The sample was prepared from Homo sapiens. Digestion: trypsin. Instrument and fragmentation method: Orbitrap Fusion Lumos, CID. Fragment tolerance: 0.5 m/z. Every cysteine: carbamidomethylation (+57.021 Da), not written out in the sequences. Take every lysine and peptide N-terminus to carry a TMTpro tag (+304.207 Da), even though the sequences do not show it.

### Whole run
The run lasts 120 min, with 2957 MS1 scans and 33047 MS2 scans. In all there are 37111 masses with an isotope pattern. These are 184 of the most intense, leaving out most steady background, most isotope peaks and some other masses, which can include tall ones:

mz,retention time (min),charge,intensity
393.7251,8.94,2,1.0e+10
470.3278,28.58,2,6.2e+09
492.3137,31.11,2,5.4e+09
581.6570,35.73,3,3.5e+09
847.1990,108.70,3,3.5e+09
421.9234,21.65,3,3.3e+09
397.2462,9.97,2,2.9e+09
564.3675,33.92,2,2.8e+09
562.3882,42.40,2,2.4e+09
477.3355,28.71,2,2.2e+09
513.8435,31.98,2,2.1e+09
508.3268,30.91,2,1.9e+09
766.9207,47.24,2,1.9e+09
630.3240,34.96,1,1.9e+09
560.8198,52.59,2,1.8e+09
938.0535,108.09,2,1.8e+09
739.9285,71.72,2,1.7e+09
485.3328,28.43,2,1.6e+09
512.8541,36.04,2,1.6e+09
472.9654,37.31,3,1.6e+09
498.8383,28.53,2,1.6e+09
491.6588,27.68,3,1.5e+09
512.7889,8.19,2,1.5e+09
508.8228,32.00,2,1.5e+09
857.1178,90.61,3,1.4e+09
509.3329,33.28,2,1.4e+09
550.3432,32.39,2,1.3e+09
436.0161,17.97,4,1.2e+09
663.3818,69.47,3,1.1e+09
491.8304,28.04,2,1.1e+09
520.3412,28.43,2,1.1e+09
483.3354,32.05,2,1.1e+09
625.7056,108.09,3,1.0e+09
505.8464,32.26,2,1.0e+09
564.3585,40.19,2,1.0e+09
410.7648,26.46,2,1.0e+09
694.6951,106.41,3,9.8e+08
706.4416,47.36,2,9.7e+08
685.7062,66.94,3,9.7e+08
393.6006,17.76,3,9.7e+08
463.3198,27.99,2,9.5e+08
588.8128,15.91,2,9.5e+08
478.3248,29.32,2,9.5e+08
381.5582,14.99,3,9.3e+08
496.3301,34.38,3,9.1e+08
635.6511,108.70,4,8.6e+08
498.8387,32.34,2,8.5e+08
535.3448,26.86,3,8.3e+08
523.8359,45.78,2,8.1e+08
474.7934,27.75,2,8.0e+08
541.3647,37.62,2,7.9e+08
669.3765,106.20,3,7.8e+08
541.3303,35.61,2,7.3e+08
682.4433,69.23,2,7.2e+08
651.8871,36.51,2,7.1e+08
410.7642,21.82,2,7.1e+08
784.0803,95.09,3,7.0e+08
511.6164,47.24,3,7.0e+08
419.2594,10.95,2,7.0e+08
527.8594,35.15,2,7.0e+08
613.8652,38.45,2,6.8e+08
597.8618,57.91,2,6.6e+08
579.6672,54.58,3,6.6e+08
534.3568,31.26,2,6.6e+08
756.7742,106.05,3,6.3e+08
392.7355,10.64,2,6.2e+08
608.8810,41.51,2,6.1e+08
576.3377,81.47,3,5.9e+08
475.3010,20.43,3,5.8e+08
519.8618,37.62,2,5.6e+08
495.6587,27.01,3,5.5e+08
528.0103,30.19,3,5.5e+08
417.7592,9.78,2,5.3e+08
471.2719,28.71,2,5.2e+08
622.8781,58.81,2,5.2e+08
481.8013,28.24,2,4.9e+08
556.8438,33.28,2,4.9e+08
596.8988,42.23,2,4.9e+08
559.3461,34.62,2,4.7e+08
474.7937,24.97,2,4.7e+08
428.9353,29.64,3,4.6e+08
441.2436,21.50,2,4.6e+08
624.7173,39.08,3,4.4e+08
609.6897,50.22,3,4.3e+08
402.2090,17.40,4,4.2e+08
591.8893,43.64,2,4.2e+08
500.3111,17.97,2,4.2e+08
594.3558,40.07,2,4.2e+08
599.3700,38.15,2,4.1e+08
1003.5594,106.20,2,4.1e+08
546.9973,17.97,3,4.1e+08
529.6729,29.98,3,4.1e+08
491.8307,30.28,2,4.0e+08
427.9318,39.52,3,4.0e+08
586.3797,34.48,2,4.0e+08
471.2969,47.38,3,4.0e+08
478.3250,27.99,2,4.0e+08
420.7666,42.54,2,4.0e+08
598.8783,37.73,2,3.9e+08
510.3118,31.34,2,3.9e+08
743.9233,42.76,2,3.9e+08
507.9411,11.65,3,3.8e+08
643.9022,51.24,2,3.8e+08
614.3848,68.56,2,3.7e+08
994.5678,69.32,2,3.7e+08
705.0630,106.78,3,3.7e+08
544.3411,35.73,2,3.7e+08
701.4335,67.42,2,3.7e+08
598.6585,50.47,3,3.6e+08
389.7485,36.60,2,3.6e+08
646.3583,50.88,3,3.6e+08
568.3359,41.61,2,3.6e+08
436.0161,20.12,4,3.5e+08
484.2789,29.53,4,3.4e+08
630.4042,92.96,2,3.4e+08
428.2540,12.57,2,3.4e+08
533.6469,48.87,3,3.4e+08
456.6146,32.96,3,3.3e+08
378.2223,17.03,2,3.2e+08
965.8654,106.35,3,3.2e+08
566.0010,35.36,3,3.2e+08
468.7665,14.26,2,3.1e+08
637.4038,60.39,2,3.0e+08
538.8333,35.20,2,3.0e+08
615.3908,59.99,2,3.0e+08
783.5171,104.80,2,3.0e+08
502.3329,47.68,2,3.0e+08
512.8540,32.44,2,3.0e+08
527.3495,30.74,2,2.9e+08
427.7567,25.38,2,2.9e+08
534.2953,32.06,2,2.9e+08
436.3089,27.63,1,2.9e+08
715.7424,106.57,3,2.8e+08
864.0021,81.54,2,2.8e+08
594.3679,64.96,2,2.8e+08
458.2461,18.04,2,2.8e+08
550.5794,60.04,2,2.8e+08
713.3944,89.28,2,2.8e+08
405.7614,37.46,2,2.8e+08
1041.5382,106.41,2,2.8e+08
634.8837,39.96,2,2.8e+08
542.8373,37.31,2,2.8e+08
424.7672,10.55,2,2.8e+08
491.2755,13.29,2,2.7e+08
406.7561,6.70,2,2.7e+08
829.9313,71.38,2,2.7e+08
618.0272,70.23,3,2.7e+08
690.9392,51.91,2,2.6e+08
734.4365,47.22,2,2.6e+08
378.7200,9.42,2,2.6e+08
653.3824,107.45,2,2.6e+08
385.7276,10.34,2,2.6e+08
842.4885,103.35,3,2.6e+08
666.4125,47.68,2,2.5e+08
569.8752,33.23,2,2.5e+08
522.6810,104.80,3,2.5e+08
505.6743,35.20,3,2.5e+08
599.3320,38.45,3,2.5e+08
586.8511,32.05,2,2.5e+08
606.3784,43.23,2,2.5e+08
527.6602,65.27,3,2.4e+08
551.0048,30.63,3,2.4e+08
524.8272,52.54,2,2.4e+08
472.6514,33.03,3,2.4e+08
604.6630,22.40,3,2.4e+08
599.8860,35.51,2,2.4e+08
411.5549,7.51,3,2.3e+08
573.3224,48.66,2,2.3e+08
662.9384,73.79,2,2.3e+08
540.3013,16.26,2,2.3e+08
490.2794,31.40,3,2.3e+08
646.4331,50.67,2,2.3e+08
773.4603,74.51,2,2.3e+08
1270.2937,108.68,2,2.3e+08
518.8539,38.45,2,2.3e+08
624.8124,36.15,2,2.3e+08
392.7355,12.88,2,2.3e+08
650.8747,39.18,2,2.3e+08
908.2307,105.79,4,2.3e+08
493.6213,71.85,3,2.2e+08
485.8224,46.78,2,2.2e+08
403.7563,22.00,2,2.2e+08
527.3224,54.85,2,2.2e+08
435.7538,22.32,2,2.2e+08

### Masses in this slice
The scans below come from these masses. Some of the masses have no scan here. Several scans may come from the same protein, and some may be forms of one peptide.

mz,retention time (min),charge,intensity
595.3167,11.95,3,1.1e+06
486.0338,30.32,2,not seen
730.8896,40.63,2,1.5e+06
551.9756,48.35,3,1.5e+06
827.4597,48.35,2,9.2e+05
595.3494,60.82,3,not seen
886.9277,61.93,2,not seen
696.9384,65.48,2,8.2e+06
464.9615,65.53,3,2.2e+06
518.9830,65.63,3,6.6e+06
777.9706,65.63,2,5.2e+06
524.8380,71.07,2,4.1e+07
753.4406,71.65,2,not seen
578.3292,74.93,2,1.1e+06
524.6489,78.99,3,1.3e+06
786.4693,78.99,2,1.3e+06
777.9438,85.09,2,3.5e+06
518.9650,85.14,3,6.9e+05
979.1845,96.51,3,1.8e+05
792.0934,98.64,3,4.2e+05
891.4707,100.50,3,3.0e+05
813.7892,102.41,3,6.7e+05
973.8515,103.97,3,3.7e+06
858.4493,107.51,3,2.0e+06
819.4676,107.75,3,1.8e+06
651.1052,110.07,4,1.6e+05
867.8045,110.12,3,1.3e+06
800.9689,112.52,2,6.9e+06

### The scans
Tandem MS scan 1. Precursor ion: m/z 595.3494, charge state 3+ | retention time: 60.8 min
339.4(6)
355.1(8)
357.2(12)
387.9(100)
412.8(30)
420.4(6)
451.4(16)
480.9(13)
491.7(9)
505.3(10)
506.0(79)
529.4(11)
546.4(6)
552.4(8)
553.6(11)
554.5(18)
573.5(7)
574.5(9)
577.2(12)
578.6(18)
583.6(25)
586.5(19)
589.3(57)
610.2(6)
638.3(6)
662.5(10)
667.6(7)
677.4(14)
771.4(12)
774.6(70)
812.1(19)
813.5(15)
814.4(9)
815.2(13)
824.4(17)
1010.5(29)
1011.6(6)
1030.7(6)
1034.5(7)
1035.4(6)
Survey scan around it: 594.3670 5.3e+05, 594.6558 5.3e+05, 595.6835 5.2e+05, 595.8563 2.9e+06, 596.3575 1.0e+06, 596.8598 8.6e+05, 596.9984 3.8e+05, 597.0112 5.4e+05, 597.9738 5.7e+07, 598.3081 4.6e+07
Assignments:
451.4,y1 +K
677.4,y3 +PE
339.4,y3^2+
774.6,y4 +P
387.9,y4^2+
480.9,y5^2+ +W
586.5,b3 +LAP
824.4,b5 +TH
412.8,b5^2+
1010.5,b6 +W
506.0,b6^2+
554.5,b7^2+ +P
667.6,b9^2+ +PE
589.3,prec-H2O^3+
1011.6,b6 M+1
Possible sequences:
1) LAPTHWPPEK (0.95)

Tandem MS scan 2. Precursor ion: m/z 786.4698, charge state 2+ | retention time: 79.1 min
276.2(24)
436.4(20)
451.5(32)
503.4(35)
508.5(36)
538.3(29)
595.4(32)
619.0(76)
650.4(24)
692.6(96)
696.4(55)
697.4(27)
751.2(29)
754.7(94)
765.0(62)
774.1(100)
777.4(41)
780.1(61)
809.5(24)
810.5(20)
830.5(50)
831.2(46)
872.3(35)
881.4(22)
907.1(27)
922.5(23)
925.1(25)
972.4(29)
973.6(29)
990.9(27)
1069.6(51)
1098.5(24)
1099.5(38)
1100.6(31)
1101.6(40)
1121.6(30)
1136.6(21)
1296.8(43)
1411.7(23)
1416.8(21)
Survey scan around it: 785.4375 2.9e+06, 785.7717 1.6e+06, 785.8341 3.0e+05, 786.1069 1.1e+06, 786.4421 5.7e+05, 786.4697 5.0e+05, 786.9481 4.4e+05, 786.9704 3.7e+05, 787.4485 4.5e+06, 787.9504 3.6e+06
Assignments:
451.5,y1 +K
538.3,y2 +S
922.5,y6
1136.6,y8 +TI
436.4,b1 +M
650.4,b3 +TI
1121.6,b8
777.4,prec-H2O^2+
Possible sequences:
1) MTIAALESK (0.98)

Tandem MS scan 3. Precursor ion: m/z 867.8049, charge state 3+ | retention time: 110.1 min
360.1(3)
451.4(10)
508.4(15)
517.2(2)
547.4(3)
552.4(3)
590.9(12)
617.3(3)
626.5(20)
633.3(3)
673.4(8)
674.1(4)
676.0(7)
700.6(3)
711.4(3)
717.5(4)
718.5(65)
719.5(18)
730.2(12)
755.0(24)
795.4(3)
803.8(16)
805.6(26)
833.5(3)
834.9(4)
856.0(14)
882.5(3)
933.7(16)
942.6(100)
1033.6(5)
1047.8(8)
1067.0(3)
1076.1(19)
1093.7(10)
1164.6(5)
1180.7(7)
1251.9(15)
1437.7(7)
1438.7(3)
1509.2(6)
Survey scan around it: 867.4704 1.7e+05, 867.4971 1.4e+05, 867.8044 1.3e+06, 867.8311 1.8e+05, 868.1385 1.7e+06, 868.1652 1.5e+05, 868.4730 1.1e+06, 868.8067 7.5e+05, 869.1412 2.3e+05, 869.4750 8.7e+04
Assignments:
451.4,y1 +K
508.4,y2 +G
718.5,y4 +PL
805.6,y5 +S
933.7,y6 +Q
1093.7,y7 +C
547.4,y7^2+
1164.6,y8 +A
676.0,y9^2+ +W
711.4,y10^2+ +A
633.3,b3 +QSL
833.5,b5 +AE
1033.6,b7 +SL
1180.7,b8 +F
590.9,b8^2+
1251.9,b9 +A
626.5,b9^2+
1437.7,b10 +W
755.0,b11^2+ +A
834.9,b12^2+ +C
942.6,b14^2+ +QS
1047.8,b16^2+ +PL
1076.1,b17^2+ or y17-H2O^2+
1438.7,b10 M+1
Possible sequences:
1) QSLAESLFAWACQSPLGK (0.99)

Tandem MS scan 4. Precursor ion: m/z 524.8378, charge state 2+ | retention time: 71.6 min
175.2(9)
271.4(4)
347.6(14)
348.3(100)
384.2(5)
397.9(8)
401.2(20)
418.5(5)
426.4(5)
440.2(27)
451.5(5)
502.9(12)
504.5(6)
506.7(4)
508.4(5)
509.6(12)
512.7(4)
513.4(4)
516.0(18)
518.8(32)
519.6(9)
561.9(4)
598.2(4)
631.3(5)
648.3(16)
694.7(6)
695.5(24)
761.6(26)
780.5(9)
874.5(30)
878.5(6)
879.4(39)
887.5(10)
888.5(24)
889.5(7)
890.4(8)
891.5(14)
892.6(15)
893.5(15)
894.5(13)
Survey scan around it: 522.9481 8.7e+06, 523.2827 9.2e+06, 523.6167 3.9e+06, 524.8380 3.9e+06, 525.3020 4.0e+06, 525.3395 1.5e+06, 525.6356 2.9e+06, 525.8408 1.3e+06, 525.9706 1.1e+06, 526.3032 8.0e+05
Assignments: none
Possible sequences: unassigned

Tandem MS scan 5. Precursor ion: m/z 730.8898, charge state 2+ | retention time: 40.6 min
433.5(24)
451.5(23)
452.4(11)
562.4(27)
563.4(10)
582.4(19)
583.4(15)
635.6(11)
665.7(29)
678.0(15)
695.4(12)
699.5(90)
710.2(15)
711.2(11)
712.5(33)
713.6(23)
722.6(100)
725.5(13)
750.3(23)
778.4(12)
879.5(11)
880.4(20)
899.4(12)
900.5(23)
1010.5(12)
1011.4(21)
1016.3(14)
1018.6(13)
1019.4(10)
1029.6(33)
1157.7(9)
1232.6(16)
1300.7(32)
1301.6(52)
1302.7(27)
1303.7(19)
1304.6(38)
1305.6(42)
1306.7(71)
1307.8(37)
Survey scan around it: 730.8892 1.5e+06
Assignments:
451.5,y1 +K
582.4,y2 +M
899.4,y5 +GME
433.5,b1 +Q
562.4,b2 +E
750.3,b4 +GM
879.5,b5 +E
1010.5,b6 +M
563.4,b2 M+1
Possible sequences:
1) QEGMEMK (0.95)

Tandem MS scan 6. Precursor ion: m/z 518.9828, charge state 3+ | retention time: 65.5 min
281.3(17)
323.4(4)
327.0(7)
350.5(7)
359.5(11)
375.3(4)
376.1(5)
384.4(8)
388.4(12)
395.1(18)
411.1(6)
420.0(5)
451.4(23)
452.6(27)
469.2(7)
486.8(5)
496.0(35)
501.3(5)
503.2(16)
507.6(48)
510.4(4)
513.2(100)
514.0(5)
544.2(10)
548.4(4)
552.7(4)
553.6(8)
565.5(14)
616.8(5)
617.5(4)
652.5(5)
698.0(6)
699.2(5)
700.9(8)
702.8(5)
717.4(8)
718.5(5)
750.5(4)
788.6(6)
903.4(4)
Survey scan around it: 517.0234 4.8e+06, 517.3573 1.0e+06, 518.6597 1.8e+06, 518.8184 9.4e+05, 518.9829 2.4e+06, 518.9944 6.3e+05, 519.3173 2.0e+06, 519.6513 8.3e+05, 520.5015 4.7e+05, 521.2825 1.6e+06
Assignments:
451.4,y1 +K
565.5,y2 +N
652.5,y3 +S
384.4,y4^2+ +D
420.0,y5^2+ +A
717.4,b4
359.5,b4^2+
788.6,b5 +A
395.1,b5^2+
452.6,b6^2+ +D
496.0,b7^2+ +S
548.4,y2-NH3
750.5,y4-NH3
718.5,b4 M+1
Possible sequences:
1) ILSVADSNK (0.99)

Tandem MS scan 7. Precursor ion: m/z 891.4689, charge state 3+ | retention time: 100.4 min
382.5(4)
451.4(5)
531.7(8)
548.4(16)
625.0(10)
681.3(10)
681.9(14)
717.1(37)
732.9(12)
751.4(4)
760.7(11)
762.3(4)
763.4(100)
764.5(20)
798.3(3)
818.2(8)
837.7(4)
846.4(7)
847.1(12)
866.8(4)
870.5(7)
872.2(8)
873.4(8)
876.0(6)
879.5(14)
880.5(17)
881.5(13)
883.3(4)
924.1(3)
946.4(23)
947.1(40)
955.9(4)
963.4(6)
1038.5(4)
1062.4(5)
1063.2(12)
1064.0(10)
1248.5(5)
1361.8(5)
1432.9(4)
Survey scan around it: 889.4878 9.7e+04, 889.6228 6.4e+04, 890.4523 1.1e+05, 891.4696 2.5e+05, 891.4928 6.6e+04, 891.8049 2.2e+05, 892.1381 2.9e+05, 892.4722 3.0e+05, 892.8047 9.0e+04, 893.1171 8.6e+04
Assignments:
763.4,y4
382.5,y4^2+
1038.5,y7 +GSM
1248.5,b9
625.0,b9^2+
1361.8,b10 +I
681.3,b10^2+
1432.9,b11 +A
717.1,b11^2+
760.7,b12^2+ +S
818.2,b13^2+ +D
548.4,y2-NH3
751.4,b12-H2O^2+
837.7,b14-H2O^2+
764.5,y4 M+1
Possible sequences:
1) SSLELEVGEIASDGSMPTNK (0.90)

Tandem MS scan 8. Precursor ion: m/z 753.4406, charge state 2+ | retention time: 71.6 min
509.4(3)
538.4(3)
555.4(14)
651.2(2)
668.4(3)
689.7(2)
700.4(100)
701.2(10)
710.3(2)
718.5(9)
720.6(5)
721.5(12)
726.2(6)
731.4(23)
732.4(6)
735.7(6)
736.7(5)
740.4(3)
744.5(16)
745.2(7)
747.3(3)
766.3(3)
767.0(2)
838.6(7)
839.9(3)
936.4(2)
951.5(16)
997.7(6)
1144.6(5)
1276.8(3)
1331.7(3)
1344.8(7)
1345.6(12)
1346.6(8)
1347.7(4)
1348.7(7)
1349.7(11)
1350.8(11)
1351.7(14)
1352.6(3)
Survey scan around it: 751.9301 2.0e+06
Assignments:
555.4,y5
668.4,y6 +I
997.7,y9 +SNQ
509.4,b2 +GF
710.3,b4 +SN
838.6,b5 +Q
951.5,b6 +I
1331.7,b10
538.4,y5-NH3
744.5,prec-H2O^2+
Possible sequences:
1) GFSNQIPLVAR (0.99)

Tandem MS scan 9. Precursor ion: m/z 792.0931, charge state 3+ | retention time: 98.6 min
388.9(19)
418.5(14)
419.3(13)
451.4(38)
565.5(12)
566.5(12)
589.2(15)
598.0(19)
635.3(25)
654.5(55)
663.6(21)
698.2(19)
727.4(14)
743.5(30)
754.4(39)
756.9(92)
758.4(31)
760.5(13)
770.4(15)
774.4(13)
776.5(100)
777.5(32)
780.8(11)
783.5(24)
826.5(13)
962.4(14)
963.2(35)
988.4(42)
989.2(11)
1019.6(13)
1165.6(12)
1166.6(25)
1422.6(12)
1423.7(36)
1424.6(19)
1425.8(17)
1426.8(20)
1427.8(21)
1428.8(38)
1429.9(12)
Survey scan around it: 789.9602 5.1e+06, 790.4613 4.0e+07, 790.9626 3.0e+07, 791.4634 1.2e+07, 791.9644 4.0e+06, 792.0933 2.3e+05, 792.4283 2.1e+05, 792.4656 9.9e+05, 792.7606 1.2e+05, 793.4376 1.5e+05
Assignments:
451.4,y1 +K
776.5,y4 +PDL
388.9,y4^2+
1428.8,y9
635.3,b4
598.0,b9^2+
663.6,b10^2+ +M
743.5,b11^2+ +C
962.4,b15^2+
654.5,b10-H2O^2+
777.5,y4 M+1
1429.9,y9 M+1
Possible sequences:
1) STAAPLTM[Oxidation]TMCLPDLK (0.65)
2) STAAPLTMTM[Oxidation]CLPDLK (0.20)
These differ only in where the modification sits.

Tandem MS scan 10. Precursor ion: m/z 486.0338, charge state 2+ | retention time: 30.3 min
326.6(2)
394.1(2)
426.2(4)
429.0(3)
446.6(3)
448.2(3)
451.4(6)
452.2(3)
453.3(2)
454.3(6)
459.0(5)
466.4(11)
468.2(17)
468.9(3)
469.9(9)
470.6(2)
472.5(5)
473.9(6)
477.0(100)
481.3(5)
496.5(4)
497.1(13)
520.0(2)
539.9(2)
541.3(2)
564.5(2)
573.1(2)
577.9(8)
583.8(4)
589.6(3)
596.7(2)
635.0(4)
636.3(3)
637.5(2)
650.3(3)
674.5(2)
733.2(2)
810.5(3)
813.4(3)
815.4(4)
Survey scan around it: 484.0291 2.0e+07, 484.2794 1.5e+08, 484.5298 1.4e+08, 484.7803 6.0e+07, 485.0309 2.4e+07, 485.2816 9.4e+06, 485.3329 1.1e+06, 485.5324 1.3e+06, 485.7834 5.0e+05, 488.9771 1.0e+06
Assignments: none
Possible sequences: no reliable match

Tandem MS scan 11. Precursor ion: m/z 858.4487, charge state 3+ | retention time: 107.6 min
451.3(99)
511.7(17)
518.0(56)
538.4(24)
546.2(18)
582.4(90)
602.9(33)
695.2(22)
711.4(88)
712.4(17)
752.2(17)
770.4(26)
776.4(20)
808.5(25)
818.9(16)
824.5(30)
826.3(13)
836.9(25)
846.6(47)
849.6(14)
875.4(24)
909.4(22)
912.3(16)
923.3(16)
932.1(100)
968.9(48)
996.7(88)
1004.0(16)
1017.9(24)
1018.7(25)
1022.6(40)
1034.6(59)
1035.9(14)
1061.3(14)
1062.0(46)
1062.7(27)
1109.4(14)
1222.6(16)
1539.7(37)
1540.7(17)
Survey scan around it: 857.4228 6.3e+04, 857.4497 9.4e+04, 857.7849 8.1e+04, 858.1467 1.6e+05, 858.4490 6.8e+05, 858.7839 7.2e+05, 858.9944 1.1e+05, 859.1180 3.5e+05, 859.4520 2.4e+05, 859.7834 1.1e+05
Assignments:
451.3,y1 +K
582.4,y2 +M
711.4,y3 +E
824.5,y4 +L
1034.6,y6 +PL
518.0,y6^2+
776.4,y11^2+
909.4,b5
1022.6,b6 +L
511.7,b6^2+
1109.4,b7 +S
1222.6,b8 +L
1539.7,b11 +DSD
770.4,b11^2+
818.9,b12^2+ +P
875.4,b13^2+ +L
932.1,b14^2+ +L
996.7,b15^2+ +E
1062.0,b16^2+ +M
602.9,b8-H2O^2+
712.4,y3 M+1
1540.7,b11 M+1
Possible sequences:
1) SEDCILSLDSDPLLEMK (0.99)

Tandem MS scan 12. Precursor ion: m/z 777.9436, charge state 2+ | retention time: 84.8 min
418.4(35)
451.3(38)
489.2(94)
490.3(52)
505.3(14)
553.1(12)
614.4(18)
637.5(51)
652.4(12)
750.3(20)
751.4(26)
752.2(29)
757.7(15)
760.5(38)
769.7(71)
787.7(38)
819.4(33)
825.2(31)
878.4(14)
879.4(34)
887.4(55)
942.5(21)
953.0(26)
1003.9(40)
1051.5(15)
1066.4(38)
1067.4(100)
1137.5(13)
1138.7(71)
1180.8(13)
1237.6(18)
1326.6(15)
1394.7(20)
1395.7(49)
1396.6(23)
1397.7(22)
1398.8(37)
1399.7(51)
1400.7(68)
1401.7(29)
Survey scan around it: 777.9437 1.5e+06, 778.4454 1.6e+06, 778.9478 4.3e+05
Assignments:
489.2,y4
1137.5,y10
418.4,b1 +L
505.3,b2 +S
652.4,b3 +F
751.4,b4 +V
1066.4,b7 +TVD
Possible sequences:
1) LSFVTVDSNLR (0.95)

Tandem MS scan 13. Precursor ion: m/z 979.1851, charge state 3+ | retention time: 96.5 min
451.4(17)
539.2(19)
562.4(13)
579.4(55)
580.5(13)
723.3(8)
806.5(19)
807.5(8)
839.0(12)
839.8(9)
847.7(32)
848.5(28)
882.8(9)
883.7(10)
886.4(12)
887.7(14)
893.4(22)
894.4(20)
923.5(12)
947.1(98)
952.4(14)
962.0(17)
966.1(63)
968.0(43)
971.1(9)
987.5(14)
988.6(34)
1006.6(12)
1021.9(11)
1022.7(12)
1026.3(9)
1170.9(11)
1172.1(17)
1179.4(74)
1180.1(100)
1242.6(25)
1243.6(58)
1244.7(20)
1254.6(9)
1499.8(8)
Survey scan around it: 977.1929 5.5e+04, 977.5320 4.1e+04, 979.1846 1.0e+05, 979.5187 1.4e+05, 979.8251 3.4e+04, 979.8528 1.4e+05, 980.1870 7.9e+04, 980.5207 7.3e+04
Assignments:
451.4,y1 +K
579.4,y2 +Q
806.5,y4 +NI
893.4,y5 +S
1006.6,y6 +L
847.7,y12^2+
882.8,y13^2+ +A
539.2,b2 +YA
723.3,b4 +PS
886.4,b5 +Y
987.5,b6 +T
1242.6,b9 +PSA
1021.9,b16^2+
1179.4,b19^2+ +SNI
562.4,y2-NH3
988.6,y6-H2O
580.5,y2 M+1
807.5,y4 M+1
Possible sequences:
1) YAPSYTPSAPM[Oxidation]DTNLLSNIQK (0.99)

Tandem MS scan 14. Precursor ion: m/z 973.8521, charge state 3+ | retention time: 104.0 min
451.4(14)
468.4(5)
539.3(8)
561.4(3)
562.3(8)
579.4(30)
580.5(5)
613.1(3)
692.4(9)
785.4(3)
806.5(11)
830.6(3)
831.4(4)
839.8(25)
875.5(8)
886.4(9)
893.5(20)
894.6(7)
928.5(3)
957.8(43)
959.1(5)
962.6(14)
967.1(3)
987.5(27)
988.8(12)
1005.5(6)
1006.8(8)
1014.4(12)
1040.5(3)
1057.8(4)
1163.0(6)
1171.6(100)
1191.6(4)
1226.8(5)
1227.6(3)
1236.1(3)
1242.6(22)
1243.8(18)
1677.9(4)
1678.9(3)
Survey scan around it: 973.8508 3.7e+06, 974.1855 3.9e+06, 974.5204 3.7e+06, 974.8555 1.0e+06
Compared with scan 13, the neutral mass is about 16.00 Da lighter. Shared peaks include scan 13's b5, b6, b9, y1, y2, y4, y5 and y6. Shifted by that mass, divided by the ion's charge: scan 13's b16^2+ to 1014.4, y12^2+ to 839.8.
Assignments:
451.4,y1 +K
579.4,y2 +Q
692.4,y3 +I
806.5,y4 +N
893.5,y5 +S
1006.8,y6 +L
1677.9,y12
839.8,y12^2+
967.1,y15^2+ +PSA
1191.6,y19^2+
468.4,b1 +Y
539.3,b2 +A
886.4,b5 +PSY
987.5,b6 +T
1171.6,b8 +PS
1242.6,b9 +A
957.8,b15^2+
1014.4,b16^2+ +L
1057.8,b17^2+ +S
561.4,y2-H2O
562.3,y2-NH3
830.6,y12-H2O^2+
580.5,y2 M+1
894.6,y5 M+1
1678.9,y12 M+1
Possible sequences:
1) YAPSYTPSAPMDTNLLSNIQK (0.99)

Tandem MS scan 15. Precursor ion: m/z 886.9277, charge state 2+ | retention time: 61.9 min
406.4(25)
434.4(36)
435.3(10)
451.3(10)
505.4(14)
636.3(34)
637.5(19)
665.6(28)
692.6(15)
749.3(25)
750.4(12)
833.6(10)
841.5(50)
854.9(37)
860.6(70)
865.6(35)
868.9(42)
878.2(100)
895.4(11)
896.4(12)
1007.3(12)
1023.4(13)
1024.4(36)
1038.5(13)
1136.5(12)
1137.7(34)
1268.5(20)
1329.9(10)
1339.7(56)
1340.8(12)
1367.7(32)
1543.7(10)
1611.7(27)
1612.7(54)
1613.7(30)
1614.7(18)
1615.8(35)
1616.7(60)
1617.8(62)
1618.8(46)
Assignments:
895.4,y7
1024.4,y8 +Q[Deamidated]
1137.7,y9 +I
1268.5,y10 +M
1339.7,y11 +A
434.4,b1 +E
505.4,b2 +A
636.3,b3 +M
749.3,b4 +I
1038.5,b6 +Q[Deamidated]C
1367.7,b9 +SLE
1007.3,y8-NH3
860.6,b5-H2O
406.4,a1 or y3
878.2,prec-H2O^2+
435.3,b1 M+1
750.4,b4 M+1
1340.8,y11 M+1
Possible sequences:
1) EAMIQ[Deamidated]CSLEACR (0.90)

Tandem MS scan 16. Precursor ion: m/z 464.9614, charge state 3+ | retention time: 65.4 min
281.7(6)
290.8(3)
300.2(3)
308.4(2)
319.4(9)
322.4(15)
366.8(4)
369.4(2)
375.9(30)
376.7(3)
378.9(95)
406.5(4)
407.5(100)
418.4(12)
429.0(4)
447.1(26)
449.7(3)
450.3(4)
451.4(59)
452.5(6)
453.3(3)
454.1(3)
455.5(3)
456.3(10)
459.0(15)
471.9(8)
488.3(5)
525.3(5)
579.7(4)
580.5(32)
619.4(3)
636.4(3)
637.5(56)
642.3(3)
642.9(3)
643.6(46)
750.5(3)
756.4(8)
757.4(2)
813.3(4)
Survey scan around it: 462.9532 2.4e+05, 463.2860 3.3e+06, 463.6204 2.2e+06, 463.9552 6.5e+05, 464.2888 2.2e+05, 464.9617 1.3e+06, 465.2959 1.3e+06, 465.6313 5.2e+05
Assignments:
451.4,y1 +K
580.5,y2 +E
637.5,y3 +G
319.4,y3^2+
750.5,y4 +L
375.9,y4^2+
418.4,b1 +L
643.6,b3 +PQ
322.4,b3^2+
378.9,b4^2+ +L
407.5,b5^2+ +G
459.0,prec-H2O^3+
452.5,y1 M+1
Possible sequences:
1) LPQLGEK (0.99)

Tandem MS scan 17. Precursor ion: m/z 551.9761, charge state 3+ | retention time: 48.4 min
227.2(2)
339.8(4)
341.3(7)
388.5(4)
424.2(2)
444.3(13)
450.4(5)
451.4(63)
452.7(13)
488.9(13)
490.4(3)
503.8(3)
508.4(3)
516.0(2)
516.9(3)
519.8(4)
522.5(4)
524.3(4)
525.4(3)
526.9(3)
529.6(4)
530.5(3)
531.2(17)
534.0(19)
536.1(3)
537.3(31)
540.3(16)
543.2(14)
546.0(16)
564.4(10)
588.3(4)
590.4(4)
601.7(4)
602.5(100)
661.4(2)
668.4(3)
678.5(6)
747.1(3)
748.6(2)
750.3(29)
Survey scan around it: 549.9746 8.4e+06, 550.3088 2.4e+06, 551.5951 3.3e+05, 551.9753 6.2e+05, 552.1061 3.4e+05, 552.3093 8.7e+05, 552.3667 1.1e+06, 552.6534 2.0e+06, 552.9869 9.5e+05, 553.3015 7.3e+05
Assignments:
451.4,y1 +K
564.4,y2 +I
678.5,y3 +N
339.8,y3^2+
452.7,y5^2+ +PE
750.3,b4
424.2,b5^2+ +P
488.9,b6^2+ +E
602.5,b8^2+ +NI
444.3,y5-NH3^2+ or y5-H2O^2+
Possible sequences:
1) AVDCPENIK (0.99)

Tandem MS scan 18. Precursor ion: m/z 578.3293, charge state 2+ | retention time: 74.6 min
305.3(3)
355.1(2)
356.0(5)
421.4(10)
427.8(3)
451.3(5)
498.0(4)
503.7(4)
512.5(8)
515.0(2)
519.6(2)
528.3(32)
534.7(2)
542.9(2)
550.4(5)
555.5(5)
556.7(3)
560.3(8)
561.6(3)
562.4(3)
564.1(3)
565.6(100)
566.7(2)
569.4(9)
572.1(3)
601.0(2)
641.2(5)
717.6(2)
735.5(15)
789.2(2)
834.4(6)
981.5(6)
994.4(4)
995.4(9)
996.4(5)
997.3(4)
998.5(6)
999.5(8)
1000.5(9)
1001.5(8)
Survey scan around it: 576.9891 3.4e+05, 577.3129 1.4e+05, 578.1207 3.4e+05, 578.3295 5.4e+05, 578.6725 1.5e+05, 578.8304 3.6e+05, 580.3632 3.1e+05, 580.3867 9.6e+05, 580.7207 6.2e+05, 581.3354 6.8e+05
Assignments:
421.4,y3 +VFR
550.4,y4 +E
735.5,b4
981.5,b6 +VF
305.3,y2-NH3
717.6,b4-H2O
569.4,prec-H2O^2+
Possible sequences:
1) GMLEVFR (0.85)

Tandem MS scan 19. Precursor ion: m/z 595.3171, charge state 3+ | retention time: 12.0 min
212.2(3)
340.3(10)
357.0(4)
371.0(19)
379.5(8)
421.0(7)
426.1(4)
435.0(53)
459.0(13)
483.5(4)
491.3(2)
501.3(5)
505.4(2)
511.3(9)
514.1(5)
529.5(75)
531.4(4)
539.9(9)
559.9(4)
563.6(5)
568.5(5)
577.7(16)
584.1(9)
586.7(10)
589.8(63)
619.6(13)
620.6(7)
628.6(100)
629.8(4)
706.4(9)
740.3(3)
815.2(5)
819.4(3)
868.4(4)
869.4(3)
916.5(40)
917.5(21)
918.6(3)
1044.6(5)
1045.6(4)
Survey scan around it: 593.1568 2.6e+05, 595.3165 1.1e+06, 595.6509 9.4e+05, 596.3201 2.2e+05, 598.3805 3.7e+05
Assignments:
491.3,y4
706.4,y6 +SQ
819.4,y7 +L
916.5,y8 +P
459.0,y8^2+
1044.6,y9 +Q
628.6,y11^2+ +PN
740.3,b4
371.0,b4^2+
868.4,b5 +Q
435.0,b5^2+
483.5,b6^2+ +P
539.9,b7^2+ +L
511.3,b2-H2O
501.3,a2
869.4,b5 M+1
917.5,y8 M+1
1045.6,y9 M+1
Possible sequences:
1) SHPNQPLSQTQSR (0.99)

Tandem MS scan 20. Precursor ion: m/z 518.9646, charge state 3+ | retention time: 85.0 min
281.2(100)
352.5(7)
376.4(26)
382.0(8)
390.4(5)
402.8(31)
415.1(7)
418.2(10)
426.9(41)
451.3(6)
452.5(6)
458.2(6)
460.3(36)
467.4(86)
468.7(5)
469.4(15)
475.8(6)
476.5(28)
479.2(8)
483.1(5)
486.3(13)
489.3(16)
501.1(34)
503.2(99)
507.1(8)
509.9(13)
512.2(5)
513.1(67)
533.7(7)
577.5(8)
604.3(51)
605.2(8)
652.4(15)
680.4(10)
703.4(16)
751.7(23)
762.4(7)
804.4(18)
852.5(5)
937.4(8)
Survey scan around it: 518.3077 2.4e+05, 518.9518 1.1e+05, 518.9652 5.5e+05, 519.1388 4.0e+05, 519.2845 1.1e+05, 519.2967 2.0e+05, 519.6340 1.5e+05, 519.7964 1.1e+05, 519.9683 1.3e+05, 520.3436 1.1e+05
Assignments:
489.3,y4
604.3,y5 +D
703.4,y6 +V
352.5,y6^2+
804.4,y7 +T
402.8,y7^2+
452.5,y8^2+ +V
652.4,b3 +LSF
376.4,b4^2+ +V
852.5,b5 +T
426.9,b5^2+
476.5,b6^2+ +V
533.7,b7^2+ +D
577.5,b8^2+ +S
467.4,b6-H2O^2+
390.4,a1
513.1,prec-H2O^3+
605.2,y5 M+1
Possible sequences:
1) LSFVTVDSNLR (0.99)

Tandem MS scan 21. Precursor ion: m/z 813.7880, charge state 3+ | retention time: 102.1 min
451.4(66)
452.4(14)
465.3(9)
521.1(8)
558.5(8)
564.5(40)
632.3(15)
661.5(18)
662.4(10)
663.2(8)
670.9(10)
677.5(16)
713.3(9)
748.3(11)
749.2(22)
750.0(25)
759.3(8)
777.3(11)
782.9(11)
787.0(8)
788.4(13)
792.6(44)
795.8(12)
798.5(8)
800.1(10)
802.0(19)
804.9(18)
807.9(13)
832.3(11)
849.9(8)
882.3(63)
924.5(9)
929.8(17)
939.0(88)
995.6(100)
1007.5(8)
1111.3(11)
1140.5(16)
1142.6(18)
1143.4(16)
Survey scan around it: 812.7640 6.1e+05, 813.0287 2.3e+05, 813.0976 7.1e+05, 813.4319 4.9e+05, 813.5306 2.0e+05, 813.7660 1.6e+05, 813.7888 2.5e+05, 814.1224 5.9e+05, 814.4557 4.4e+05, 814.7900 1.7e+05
Assignments:
451.4,y1 +K
564.5,y2 +L
677.5,y3 +L
792.6,y4 +D
465.3,y5^2+ +H
558.5,y7^2+ +GE
663.2,b9^2+
882.3,b13^2+
807.9,prec-H2O^3+
452.4,y1 M+1
Possible sequences:
1) LTWTYAANVGEHDLLK (0.90)

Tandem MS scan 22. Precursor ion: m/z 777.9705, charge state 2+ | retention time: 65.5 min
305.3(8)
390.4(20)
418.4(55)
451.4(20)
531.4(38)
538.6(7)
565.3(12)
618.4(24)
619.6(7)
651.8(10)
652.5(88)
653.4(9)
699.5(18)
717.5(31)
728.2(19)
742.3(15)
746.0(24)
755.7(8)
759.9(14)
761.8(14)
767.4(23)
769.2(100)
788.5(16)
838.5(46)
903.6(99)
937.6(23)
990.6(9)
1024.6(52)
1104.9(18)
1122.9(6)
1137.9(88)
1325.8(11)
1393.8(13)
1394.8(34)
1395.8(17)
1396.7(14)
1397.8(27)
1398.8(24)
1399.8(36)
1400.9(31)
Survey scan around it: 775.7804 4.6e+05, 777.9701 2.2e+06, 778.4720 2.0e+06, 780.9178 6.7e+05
Same neutral mass as scan 6, at another charge and at about the same time. The peaks in common include scan 6's b4, b5, y1, y2 and y3.
Assignments:
451.4,y1 +K
565.3,y2 +N
652.5,y3 +S
767.4,y4 +D
838.5,y5 +A
937.6,y6 +V
1024.6,y7 +S
1137.9,y8 +L
418.4,b1 +I
531.4,b2 +L
618.4,b3 +S
717.5,b4 +V
788.5,b5 +A
903.6,b6 +D
990.6,b7 +S
699.5,b4-H2O
390.4,a1
769.2,prec-H2O^2+
619.6,b3 M+1
653.4,y3 M+1
Possible sequences:
1) ILSVADSNK (0.99)

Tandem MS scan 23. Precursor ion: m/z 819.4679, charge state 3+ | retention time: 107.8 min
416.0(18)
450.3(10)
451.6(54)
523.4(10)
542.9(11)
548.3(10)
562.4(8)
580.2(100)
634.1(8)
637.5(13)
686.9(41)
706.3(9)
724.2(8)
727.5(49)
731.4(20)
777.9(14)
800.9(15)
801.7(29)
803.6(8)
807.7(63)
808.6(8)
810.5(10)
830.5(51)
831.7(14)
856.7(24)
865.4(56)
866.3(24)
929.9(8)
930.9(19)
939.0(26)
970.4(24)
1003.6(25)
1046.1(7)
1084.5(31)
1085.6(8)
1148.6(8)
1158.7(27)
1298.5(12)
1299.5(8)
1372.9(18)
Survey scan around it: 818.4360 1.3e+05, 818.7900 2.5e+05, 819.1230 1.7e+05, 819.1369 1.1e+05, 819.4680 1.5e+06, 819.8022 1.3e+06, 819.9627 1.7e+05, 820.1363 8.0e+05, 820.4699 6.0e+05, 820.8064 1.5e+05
Assignments:
451.6,y1 +K
727.5,y3 +FE
1084.5,y6 +NNE
542.9,y6^2+
1298.5,y8 +DV
706.3,y9^2+ +I
731.4,b4
830.5,b5 +V
416.0,b5^2+
523.4,b7^2+ +SQ
1158.7,b8 +I
637.5,b9^2+ +D
1372.9,b10 +V
686.9,b10^2+
800.9,b12^2+ +NN
865.4,b13^2+ +E
939.0,b14^2+ +F
1003.6,b15^2+ +E
562.4,y2-H2O
929.9,b14-H2O^2+
580.2,y2 or b8^2+
856.7,b13-H2O^2+ or y4
970.4,y5 or y14^2+
831.7,b5 M+1
1085.6,y6 M+1
1299.5,y8 M+1
Possible sequences:
1) VLTLVSQIDVNNEFEK (0.99)

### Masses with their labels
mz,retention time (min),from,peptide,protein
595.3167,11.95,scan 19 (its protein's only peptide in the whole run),SHPNQPLSQTQSR,TTC31 (rests on one peptide)
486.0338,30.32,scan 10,unassigned,-
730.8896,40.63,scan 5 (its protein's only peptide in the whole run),QEGMEMK,HMMR (rests on one peptide)
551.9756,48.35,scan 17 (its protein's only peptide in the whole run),AVDCPENIK,CHEK1 (rests on one peptide)
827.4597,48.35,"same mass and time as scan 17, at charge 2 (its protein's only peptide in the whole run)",AVDCPENIK,CHEK1 (rests on one peptide)
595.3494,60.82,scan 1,LAPTHWPPEK,POFUT1
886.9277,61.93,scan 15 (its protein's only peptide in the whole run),EAMIQ[Deamidated]CSLEACR,SLC4A1AP (rests on one peptide)
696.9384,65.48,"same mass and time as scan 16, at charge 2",LPQLGEK,CCAR2
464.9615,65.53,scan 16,LPQLGEK,CCAR2
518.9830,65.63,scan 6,ILSVADSNK,PLS1
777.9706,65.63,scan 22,ILSVADSNK,PLS1
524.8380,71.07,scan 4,unassigned,-
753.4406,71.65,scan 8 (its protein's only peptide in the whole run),GFSNQIPLVAR,SPPL2B (rests on one peptide)
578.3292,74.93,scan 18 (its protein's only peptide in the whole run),GMLEVFR,TRIM5 (rests on one peptide)
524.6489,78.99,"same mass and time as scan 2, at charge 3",MTIAALESK,MYH14
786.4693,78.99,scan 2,MTIAALESK,MYH14
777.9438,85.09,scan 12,LSFVTVDSNLR,"A2M of Bos taurus, a contaminant"
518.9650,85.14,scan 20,LSFVTVDSNLR,"A2M of Bos taurus, a contaminant"
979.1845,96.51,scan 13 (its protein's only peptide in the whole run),YAPSYTPSAPM[Oxidation]DTNLLSNIQK,VPS51 (rests on one peptide)
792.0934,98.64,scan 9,STAAPLTM[Oxidation]TMCLPDLK (site uncertain),POFUT1
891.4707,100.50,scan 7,SSLELEVGEIASDGSMPTNK,VPS13C
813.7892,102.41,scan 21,LTWTYAANVGEHDLLK,VPS13C
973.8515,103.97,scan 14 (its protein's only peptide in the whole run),YAPSYTPSAPMDTNLLSNIQK,VPS51 (rests on one peptide)
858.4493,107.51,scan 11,SEDCILSLDSDPLLEMK,WAPL
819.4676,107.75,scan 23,VLTLVSQIDVNNEFEK,NUP205
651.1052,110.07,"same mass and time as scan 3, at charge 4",QSLAESLFAWACQSPLGK,NUP205
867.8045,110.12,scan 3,QSLAESLFAWACQSPLGK,NUP205
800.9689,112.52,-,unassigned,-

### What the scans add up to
- Scans 1 and 9: 2 peptides of GDP-fucose protein O-fucosyltransferase 1 (POFUT1, Q9H488). These scans cover residues 112-121 and 273-288 of its 388 residues.
- Scans 3 and 23: 2 peptides of Nuclear pore complex protein Nup205 (NUP205, Q92621). These scans cover residues 186-201 and 226-243 of its 2012 residues.
- Scans 7 and 21: 2 peptides of Intermembrane lipid transfer protein VPS13C (VPS13C, Q709C8). These scans cover residues 2878-2897 and 3020-3035 of its 3753 residues.